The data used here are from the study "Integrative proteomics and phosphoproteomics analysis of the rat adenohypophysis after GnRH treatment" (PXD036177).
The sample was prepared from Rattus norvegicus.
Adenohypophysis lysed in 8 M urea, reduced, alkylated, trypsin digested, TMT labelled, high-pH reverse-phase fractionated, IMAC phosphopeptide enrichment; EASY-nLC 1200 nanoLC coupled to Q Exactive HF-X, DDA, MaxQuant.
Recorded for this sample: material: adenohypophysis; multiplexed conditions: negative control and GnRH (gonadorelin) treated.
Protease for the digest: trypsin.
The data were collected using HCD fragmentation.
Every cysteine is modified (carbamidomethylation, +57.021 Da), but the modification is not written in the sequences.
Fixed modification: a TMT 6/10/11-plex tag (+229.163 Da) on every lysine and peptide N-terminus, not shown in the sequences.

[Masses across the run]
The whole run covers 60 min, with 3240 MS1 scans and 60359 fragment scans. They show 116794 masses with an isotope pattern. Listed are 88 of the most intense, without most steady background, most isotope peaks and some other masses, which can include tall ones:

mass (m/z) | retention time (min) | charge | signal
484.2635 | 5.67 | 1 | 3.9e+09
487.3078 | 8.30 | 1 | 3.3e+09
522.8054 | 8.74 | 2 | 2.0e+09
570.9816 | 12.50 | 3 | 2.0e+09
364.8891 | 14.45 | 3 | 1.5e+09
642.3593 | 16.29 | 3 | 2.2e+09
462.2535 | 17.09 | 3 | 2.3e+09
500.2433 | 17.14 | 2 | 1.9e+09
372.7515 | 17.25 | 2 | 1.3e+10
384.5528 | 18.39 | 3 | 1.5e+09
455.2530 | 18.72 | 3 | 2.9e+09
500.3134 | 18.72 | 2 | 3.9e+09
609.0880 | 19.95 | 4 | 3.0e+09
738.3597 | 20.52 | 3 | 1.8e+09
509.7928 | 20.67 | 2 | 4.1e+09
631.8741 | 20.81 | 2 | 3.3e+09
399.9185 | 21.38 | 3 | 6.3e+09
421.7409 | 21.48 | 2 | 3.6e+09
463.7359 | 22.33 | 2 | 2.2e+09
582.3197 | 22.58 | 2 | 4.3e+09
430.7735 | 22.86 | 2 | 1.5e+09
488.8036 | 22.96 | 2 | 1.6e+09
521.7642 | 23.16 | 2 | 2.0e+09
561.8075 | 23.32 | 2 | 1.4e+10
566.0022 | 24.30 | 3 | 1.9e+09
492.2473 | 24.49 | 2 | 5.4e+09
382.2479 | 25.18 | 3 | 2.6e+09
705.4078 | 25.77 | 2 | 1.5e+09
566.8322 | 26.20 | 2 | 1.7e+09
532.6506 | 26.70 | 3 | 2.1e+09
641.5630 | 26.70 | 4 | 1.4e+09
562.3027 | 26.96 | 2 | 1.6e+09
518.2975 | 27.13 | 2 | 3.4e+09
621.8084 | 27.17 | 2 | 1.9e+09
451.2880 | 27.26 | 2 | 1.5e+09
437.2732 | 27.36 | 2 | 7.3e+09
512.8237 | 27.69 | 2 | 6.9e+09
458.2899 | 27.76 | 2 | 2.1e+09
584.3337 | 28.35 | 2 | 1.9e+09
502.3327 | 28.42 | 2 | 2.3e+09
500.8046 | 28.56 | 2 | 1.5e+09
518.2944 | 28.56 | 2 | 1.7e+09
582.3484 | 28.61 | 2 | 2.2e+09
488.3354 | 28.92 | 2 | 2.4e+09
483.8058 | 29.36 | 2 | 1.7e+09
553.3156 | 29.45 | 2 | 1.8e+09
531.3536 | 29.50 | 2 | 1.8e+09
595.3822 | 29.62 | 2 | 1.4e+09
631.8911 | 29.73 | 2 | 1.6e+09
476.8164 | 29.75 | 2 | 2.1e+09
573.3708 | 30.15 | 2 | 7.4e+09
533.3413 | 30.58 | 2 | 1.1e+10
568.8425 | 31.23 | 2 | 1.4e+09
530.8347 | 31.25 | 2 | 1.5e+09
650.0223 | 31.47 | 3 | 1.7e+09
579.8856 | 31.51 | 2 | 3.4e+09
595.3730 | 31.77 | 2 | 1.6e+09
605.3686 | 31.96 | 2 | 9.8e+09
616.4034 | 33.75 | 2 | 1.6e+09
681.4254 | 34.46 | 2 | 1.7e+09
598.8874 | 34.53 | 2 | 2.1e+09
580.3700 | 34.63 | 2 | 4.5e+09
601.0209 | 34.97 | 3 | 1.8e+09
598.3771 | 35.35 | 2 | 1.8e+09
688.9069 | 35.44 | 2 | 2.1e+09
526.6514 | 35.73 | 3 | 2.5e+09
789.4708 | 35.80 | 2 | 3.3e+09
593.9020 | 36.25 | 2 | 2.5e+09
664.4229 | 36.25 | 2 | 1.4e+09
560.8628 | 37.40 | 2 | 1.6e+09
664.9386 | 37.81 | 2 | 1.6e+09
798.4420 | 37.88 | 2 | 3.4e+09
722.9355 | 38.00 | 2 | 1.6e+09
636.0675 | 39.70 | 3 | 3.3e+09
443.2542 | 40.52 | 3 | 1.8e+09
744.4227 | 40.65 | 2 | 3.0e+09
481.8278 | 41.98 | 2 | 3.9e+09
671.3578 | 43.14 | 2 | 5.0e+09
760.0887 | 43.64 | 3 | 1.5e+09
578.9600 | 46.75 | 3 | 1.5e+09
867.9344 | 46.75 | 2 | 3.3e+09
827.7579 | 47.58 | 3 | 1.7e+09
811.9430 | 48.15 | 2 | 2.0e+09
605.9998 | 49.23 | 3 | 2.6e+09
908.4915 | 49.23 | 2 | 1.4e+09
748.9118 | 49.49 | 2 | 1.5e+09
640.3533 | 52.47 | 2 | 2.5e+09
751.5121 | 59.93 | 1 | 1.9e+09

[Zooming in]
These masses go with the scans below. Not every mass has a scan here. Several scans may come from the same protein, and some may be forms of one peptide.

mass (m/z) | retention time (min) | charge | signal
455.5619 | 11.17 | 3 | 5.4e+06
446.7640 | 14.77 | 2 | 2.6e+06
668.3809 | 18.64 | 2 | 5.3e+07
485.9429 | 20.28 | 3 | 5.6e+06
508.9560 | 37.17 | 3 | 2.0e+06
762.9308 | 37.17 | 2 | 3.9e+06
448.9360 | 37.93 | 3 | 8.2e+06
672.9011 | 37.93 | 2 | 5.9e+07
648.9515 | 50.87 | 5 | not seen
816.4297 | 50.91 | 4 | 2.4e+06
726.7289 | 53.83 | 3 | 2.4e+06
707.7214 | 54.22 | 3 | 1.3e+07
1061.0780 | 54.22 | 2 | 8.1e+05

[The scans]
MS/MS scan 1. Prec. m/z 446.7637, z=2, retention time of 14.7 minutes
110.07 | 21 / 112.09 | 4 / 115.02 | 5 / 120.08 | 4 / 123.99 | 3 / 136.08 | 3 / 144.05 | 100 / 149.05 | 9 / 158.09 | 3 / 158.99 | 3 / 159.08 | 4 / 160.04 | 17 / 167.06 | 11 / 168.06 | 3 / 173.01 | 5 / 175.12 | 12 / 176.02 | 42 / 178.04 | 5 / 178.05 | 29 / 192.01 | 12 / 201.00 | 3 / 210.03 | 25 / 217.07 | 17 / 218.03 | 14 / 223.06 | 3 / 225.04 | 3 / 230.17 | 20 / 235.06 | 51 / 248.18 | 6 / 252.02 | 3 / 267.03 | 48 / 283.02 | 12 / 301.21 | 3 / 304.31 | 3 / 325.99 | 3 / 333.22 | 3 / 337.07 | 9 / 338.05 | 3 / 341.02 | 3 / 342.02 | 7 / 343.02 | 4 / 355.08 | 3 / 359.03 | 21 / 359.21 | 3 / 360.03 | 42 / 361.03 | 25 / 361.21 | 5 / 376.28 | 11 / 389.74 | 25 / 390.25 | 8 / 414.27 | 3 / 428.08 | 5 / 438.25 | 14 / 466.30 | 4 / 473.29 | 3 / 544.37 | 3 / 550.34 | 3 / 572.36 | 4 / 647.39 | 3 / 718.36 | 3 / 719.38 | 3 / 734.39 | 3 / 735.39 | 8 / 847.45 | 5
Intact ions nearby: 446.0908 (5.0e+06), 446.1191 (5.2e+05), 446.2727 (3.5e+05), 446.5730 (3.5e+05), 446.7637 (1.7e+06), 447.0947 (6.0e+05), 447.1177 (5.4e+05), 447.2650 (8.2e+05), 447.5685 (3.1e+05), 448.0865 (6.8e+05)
Annotated peaks: none made
Ranking: no peptide assigned

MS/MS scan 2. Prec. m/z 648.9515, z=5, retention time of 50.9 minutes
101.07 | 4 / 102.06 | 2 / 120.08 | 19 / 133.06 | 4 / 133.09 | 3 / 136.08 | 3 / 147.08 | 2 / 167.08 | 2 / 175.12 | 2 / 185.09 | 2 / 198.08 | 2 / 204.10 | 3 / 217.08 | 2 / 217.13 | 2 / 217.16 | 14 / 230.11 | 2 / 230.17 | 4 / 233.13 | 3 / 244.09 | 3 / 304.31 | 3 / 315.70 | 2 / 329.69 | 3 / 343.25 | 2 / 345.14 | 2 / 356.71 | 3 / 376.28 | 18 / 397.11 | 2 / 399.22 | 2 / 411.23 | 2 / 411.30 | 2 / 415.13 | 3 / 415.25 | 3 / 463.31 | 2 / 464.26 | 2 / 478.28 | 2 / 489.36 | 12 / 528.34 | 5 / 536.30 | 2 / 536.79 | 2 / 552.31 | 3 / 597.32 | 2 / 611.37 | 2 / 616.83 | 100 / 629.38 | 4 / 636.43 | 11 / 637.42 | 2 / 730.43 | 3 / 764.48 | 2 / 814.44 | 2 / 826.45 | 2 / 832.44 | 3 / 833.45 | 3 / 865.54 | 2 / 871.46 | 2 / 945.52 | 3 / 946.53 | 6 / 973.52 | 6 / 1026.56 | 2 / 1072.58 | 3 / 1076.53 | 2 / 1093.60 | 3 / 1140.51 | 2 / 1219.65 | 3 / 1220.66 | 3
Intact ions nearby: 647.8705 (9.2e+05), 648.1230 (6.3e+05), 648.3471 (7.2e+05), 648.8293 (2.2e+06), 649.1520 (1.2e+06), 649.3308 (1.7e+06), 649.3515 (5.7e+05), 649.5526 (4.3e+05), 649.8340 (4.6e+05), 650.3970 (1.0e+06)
Annotated peaks: 120.08: imm. F, 376.28: y1+, 489.36: y2+, 636.43: y3+, 973.52: b7+, 528.34: b3+, 629.38: b4+, 230.17: tag ion, 101.07: imm. Q, 136.08: imm. Y, 945.52: a7+, 730.43: b5+, 1220.66: b9+ isotope, 1219.65: b9+, 415.25: b2+, 1072.58: b8+, 764.48: y4+, 102.06: imm. E, 611.37: b4-H2O+, 865.54: y5+, 345.14: TDQ internal
Ranking:
* GQLTTDQVFPYPSVLNEEQTQFLK | near certain
Source protein: Very long-chain specific acyl-CoA dehydrogenase, mitochondrial (Acadvl, F7FEX1)

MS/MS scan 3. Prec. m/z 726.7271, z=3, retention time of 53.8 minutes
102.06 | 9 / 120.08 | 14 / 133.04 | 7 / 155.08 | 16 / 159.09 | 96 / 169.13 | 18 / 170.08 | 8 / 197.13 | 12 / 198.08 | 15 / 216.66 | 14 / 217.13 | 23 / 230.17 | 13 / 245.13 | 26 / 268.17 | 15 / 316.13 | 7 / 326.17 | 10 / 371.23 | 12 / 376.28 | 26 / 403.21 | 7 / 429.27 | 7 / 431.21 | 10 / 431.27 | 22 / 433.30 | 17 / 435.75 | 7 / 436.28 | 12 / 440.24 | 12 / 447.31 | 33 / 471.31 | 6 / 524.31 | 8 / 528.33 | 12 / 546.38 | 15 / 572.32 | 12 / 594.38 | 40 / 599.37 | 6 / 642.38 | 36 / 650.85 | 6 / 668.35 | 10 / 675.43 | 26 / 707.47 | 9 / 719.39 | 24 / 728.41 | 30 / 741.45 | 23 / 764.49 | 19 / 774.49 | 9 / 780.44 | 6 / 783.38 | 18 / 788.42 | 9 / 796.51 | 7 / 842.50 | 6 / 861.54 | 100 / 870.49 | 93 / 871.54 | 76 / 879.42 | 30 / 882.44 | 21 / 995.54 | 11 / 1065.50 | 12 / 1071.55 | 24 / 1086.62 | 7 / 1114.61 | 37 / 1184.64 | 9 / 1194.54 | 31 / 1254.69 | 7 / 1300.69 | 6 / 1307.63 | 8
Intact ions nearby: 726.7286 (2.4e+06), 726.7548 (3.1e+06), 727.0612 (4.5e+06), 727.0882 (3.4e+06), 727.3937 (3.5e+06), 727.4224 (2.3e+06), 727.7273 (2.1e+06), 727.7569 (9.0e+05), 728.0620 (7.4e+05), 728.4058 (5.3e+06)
Annotated peaks: 159.09: imm. W, 1194.54: b7+, 879.42: b5+, 675.43: y4+, 719.39: b4+, 433.30: y2+, 546.38: y3+, 120.08: imm. F, 230.17: tag ion, 572.32: b3+, 1065.50: b6+, 436.28: y6++, 326.17: PVE internal, 774.49: y5+, 102.06: imm. E, 1307.63: b8+, 796.51: PVEIK internal, 133.04: imm. C(cam)
Ranking:
* DNLFCWEIPVEIKG | near certain
Source protein: NPC intracellular cholesterol transporter 2 (Npc2, F7FJQ3)

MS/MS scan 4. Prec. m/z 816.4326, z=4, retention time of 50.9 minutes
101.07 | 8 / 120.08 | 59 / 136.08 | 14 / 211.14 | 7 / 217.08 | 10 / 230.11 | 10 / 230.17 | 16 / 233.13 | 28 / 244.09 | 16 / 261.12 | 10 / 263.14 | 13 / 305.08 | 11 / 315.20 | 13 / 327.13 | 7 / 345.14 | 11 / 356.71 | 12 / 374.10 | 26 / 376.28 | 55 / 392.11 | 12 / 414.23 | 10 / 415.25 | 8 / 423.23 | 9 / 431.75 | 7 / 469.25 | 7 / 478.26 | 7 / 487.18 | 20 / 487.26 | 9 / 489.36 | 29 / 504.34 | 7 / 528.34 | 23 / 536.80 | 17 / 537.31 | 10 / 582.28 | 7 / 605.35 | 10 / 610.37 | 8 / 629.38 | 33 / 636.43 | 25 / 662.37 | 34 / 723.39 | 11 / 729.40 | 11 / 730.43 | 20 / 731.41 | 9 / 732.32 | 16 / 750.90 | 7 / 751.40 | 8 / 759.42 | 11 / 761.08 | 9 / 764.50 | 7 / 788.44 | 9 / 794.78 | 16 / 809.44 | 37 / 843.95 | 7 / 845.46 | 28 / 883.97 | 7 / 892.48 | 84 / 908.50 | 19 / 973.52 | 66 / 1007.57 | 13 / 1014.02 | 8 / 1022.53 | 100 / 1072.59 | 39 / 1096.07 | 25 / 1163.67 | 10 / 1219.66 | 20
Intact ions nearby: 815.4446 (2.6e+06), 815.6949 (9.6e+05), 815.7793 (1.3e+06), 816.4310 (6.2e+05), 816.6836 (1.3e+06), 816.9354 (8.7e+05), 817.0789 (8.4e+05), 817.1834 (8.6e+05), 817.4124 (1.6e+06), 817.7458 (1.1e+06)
Against scan 2, the neutral mass is about 21.98 Da heavier. Shared peaks include scan 2's b5+, b7+, b8+, b9+, y1+, y2+, y3+ and y4+.
Annotated peaks: 1022.53: y15++, 892.48: y13++, 973.52: b7+, 120.08: imm. F, 376.28: y1+, 1072.59: b8+, 629.38: b4+, 489.36: y2+, 845.46: b6+, 233.13: PY-CO internal, 1096.07: y16++, 636.43: y3+, 528.34: b3+, 730.43: b5+, 1219.66: b9+, 230.17: tag ion, 244.09: DQ internal, 136.08: imm. Y, 345.14: TDQ internal, 261.12: PY internal, 217.08: TD internal, 230.11: QT internal, 101.07: imm. Q, 751.40: y10++ isotope, 1014.02: y15-NH3++, 415.25: b2+, 327.13: TDQ-H2O internal, 750.90: y10++, 843.95: y12++, 764.50: y4+
Ranking:
* GQLTTDQVFPYPSVLNEEQTQFLK plus a sodium ion in place of a proton (+21.982 Da), site not determined | very likely
Source protein: Very long-chain specific acyl-CoA dehydrogenase, mitochondrial (Acadvl, F7FEX1)

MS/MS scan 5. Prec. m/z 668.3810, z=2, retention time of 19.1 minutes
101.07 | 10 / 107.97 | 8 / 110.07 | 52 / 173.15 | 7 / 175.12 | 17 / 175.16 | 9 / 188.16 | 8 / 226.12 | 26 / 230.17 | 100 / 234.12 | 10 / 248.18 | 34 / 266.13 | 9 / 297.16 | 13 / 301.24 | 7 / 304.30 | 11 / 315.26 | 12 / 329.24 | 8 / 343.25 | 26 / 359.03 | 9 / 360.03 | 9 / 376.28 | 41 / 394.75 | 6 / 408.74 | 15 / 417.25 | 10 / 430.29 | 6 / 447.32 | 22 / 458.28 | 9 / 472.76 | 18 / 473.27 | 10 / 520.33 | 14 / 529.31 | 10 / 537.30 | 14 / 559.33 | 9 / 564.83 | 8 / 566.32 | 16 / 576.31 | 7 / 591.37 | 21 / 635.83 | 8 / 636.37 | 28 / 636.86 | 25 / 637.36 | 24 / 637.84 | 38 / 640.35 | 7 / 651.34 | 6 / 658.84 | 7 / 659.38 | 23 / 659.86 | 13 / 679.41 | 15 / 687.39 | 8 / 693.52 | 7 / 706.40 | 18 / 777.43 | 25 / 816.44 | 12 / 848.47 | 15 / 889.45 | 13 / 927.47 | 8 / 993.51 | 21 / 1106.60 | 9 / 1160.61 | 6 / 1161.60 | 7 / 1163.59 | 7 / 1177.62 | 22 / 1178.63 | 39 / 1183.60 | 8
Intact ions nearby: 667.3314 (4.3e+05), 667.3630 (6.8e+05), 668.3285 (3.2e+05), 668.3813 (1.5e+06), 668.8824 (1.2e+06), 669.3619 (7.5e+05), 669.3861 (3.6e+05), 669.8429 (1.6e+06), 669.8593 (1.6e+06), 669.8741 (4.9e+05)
Annotated peaks: 230.17: tag ion, 376.28: y1+, 343.25: b1+, 777.43: y5+, 659.38: precursor-H2O++, 447.32: y2+, 993.51: y7+, 889.45: b6+, 659.86: precursor-NH3++, 315.26: a1+, 101.07: imm. Q, 559.33: b3+, 687.39: b4+, 430.29: b2+
Ranking:
* ISEQSDAK | likely

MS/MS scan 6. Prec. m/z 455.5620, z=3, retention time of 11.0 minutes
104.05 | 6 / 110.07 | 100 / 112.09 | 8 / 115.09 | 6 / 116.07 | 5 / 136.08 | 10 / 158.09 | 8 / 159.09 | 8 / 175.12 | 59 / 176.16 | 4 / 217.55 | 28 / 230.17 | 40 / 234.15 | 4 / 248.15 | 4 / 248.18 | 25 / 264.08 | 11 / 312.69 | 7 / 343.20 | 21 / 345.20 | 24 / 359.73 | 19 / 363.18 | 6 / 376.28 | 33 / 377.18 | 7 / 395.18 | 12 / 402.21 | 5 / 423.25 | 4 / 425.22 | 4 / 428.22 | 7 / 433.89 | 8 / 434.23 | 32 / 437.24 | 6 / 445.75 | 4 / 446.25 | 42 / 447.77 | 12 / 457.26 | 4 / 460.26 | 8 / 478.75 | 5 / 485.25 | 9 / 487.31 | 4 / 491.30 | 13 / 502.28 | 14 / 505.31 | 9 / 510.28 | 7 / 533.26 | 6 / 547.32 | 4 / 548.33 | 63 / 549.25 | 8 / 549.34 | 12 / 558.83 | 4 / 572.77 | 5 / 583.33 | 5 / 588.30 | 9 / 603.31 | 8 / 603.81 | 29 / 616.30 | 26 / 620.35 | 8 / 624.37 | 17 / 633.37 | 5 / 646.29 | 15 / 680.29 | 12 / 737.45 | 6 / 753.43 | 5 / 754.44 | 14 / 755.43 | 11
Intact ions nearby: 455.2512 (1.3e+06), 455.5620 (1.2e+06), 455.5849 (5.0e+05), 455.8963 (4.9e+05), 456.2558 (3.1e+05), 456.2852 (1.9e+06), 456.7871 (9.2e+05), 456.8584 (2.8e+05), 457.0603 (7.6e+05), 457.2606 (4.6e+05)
Annotated peaks: 110.07: imm. H, 548.33: y3+, 230.17: tag ion, 376.28: y1+, 434.23: precursor-CH4SO+++, 616.30: b4-CH4SO+, 345.20: b1+, 343.20: y4++, 491.30: y2+, 680.29: b4+, 533.26: b3+, 104.05: imm. M, 402.21: b2+
Ranking:
* N(deam)GMM(ox)HGDK | likely
* N(deam)GM(ox)MHGDK | long shot
Too few site-determining ions to place the modification firmly.
Source protein: Beta-2-glycoprotein 1 (Apoh, P26644)

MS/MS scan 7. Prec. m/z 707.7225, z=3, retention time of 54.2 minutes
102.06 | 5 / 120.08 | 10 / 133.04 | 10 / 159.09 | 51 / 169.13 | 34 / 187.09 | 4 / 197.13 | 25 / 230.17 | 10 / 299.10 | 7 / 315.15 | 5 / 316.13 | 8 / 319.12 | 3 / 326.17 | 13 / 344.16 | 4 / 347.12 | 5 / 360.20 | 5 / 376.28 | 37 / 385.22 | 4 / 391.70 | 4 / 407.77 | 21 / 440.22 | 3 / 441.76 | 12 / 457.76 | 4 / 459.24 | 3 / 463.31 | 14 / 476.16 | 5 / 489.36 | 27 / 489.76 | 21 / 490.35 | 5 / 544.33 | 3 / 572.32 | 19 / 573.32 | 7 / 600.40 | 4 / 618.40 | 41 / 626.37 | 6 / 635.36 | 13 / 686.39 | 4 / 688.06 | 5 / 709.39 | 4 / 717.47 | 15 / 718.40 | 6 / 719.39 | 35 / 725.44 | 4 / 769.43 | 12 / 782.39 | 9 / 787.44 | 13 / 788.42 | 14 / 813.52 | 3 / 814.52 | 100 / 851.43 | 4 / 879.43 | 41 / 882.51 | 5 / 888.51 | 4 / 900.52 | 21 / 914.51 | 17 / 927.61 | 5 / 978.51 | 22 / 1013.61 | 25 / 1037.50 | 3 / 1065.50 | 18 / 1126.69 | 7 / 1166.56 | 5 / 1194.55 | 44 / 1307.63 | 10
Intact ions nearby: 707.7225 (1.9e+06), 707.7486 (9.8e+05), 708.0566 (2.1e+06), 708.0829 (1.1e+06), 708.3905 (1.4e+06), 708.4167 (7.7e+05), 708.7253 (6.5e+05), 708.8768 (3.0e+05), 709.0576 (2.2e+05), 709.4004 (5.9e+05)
Against scan 3, the neutral mass is about 57.01 Da lighter. Shared peaks include scan 3's b3+, b4+, b5+, b6+, b7+ and b8+. Shifted by that mass, divided by the ion's charge: that scan's y2+ to 376.28 (y1+ here), y3+ to 489.36 (y2+ here), y4+ to 618.40 (y3+ here), y5+ to 717.47 (y4+ here), y6++ to 407.77 (y5++ here).
Annotated peaks: 814.52: y5+, 159.09: imm. W, 1194.55: b7+, 618.40: y3+, 879.43: b5+, 376.28: y1+, 719.39: b4+, 169.13: PV-CO internal, 489.36: y2+, 197.13: PV internal, 407.77: y5++, 572.32: b3+, 1065.50: b6+, 717.47: y4+, 326.17: PVE internal, 133.04: imm. C(cam), 120.08: imm. F, 230.17: tag ion, 1307.63: b8+, 316.13: WE internal, 476.16: CWE internal, 1166.56: a7+, 102.06: imm. E, 927.61: y6+, 347.12: CW internal, 851.43: a5+, 600.40: y3-H2O+, 544.33: a3+, 319.12: CW-CO internal, 459.24: b2+
Ranking:
* DNLFCWEIPVEIK | near certain
Source protein: NPC intracellular cholesterol transporter 2 (Npc2, F7FJQ3)

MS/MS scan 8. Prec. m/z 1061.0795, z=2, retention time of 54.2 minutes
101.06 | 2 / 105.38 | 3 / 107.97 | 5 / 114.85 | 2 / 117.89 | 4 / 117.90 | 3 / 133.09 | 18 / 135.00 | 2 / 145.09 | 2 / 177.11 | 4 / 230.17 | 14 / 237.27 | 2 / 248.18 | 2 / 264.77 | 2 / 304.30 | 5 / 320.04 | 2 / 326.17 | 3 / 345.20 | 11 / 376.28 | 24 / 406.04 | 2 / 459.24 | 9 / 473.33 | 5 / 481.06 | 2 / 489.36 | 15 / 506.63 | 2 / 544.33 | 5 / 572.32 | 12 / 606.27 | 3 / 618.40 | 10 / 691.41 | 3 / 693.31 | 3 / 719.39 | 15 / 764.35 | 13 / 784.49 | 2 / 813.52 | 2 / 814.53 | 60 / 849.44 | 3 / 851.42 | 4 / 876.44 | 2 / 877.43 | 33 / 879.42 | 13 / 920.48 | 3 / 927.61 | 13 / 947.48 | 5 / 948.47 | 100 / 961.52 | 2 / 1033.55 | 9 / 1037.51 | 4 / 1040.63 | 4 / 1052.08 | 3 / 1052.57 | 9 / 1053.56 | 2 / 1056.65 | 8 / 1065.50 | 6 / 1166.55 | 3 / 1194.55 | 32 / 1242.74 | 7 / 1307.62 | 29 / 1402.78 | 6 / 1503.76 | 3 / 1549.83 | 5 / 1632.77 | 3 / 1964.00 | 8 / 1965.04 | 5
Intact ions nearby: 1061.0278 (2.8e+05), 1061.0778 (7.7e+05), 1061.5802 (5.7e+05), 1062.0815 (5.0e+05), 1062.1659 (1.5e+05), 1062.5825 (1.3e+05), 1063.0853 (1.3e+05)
The same neutral mass as scan 7, in a different charge state and at about the same time. The peaks in common include that scan's b6+, b7+, b8+, y1+, y2+, y3+, y5+ and y6+.
Annotated peaks: 814.53: y5+, 1194.55: b7+, 1307.62: b8+, 376.28: y1+, 719.39: b4+, 489.36: y2+, 230.17: tag ion, 927.61: y6+, 879.42: b5+, 572.32: b3+, 345.20: b1+, 618.40: y3+, 459.24: b2+, 1052.57: precursor-NH3++, 1056.65: y7+, 1242.74: y8+, 1065.50: b6+, 1549.83: y10+, 544.33: a3+, 851.42: a5+, 1037.51: a6+, 1503.76: b10+, 1166.55: a7+, 326.17: PVE internal, 1052.08: precursor-H2O++
Ranking:
* DNLFCWEIPVEIK | near certain
Source protein: NPC intracellular cholesterol transporter 2 (Npc2, F7FJQ3)

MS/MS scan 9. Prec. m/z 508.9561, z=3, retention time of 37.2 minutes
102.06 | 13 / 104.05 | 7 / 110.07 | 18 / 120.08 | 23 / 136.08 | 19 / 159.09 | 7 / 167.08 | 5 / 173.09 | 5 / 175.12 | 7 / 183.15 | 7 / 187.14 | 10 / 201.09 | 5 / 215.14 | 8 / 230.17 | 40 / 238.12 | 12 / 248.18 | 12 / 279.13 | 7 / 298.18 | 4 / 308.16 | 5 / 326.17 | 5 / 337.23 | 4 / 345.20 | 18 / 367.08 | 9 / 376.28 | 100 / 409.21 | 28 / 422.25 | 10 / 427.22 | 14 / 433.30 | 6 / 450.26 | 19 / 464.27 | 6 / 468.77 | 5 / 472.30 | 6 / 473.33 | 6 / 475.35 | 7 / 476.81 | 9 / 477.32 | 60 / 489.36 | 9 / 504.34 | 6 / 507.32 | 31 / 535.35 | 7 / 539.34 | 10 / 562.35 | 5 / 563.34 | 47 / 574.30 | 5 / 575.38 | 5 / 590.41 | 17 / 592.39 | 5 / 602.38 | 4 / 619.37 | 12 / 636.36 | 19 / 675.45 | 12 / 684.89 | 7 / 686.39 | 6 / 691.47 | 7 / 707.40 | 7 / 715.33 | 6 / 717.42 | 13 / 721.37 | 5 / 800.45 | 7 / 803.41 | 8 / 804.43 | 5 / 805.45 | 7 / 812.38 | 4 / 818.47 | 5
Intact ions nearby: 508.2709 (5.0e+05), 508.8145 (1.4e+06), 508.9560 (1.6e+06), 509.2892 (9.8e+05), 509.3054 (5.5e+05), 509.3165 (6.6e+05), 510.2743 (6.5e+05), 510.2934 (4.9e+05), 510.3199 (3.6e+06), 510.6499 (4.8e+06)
Annotated peaks: 376.28: y1+, 563.34: b3+, 230.17: tag ion, 507.32: y2+, 136.08: imm. Y, 450.26: b2+, 636.36: y3+, 345.20: y4-H2O++, 717.42: b5+, 102.06: imm. E, 707.40: y4+, 104.05: imm. M, 800.45: b6-H2O+, 535.35: a3+, 818.47: b6+
Ranking:
* GYLPGTAEMK | near certain
Source protein: BBSome complex member BBS2 (Bbs2, Q99MH9)

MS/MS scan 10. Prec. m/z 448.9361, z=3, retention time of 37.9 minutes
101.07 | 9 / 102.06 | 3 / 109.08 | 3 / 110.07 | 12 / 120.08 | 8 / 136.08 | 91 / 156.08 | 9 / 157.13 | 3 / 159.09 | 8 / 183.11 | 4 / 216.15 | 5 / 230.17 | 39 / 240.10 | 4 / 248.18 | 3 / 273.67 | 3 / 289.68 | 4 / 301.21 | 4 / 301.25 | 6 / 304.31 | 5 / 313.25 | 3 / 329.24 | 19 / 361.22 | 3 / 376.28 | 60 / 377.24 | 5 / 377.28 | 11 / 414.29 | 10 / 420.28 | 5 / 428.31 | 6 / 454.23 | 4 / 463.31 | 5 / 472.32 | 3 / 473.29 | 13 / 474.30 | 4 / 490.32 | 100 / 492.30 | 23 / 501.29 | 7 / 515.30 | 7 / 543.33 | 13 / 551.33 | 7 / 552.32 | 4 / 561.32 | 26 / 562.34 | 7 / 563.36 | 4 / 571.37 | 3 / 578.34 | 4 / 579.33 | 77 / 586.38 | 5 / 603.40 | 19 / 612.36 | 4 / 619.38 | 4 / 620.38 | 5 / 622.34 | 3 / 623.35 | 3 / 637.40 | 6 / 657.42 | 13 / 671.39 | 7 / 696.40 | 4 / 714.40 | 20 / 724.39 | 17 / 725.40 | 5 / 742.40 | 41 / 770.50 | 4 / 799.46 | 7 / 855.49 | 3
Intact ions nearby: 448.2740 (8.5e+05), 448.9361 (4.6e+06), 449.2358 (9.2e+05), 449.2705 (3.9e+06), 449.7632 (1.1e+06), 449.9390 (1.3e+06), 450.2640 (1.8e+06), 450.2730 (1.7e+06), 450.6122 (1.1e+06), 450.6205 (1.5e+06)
Annotated peaks: 490.32: y2+, 136.08: imm. Y, 579.33: b3+, 376.28: y1+, 742.40: b4+, 230.17: tag ion, 561.32: b3-H2O+, 492.30: b2+, 714.40: a4+, 603.40: y3+, 329.24: b1+, 724.39: b4-H2O+, 473.29: y2-NH3+, 301.25: a1+, 586.38: y3-NH3+, 855.49: b5+
Ranking:
* VYSYLNK | near certain
Source protein: NPC intracellular cholesterol transporter 2 (Npc2, F7FJQ3)

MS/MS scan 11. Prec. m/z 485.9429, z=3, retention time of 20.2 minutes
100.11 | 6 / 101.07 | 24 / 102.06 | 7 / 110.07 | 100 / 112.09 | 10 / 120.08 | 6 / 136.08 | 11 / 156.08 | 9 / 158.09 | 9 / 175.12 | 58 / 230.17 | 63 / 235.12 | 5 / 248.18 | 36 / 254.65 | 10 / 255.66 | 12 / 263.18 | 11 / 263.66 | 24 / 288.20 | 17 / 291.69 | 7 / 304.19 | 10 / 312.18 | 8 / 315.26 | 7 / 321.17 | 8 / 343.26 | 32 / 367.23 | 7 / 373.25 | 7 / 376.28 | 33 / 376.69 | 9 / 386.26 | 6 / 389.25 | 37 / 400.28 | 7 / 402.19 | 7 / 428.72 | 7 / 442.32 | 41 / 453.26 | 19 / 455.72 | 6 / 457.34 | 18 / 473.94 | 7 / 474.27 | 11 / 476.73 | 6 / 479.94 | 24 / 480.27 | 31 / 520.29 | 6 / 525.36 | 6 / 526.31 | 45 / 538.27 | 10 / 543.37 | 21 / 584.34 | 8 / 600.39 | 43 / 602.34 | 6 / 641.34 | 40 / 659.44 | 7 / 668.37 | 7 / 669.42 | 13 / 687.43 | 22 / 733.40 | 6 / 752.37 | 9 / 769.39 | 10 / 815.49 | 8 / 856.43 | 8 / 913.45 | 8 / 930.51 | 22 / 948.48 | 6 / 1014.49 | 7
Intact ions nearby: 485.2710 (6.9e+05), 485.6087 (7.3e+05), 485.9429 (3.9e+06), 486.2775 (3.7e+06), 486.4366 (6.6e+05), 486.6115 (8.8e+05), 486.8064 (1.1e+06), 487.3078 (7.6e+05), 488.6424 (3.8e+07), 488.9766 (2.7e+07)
Annotated peaks: 110.07: imm. H, 230.17: tag ion, 175.12: y1+, 526.31: y4+, 600.39: b4+, 442.32: b2+, 641.34: y5+, 389.25: y3+, 343.26: b1+, 480.27: precursor-NH3+++, 479.94: precursor-H2O+++, 263.66: y4++, 101.07: imm. Q, 687.43: b5+, 930.51: b7+, 543.37: b3+, 288.20: y2+, 669.42: b5-H2O+, 112.09: imm. R-NH3, 769.39: y6+, 254.65: y4-H2O++, 752.37: y6-NH3+, 158.09: y1-NH3+, 376.69: y6-NH3++, 815.49: b6+, 913.45: y8+, 856.43: y7+, 321.17: y5++, 1014.49: y9+, 315.26: a1+, 428.72: y7++, 525.36: b3-H2O+
Ranking:
* LVTGSQDHTLR | near certain
Source protein: Sterol regulatory element-binding protein cleavage-activating protein (Scap, A2RRU4)

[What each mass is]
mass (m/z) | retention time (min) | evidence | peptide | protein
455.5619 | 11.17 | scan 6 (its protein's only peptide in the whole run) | N(deam)GMM(ox)HGDK (site uncertain) | Apoh (rests on one peptide)
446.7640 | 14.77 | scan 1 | unknown | -
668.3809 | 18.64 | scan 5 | ISEQSDAK (uncertain) | -
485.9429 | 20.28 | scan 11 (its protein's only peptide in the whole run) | LVTGSQDHTLR | Scap (rests on one peptide)
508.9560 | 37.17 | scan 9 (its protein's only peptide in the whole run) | GYLPGTAEMK | Bbs2 (rests on one peptide)
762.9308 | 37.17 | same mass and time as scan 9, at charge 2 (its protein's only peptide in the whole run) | GYLPGTAEMK | Bbs2 (rests on one peptide)
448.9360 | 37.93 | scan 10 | VYSYLNK | Npc2
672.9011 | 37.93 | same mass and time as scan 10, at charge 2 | VYSYLNK | Npc2
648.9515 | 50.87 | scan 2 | GQLTTDQVFPYPSVLNEEQTQFLK | Acadvl
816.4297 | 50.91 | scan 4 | GQLTTDQVFPYPSVLNEEQTQFLK with a sodium ion in place of a proton (+21.982 Da); the site is not settled | Acadvl
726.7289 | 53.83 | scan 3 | DNLFCWEIPVEIKG | Npc2
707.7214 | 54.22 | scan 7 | DNLFCWEIPVEIK | Npc2
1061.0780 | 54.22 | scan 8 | DNLFCWEIPVEIK | Npc2

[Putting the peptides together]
- Scans 3, 7, 8 and 10: 3 peptides of NPC intracellular cholesterol transporter 2 (Npc2, F7FJQ3). These scans cover residues 138-144 and 168-181 of its 181 residues.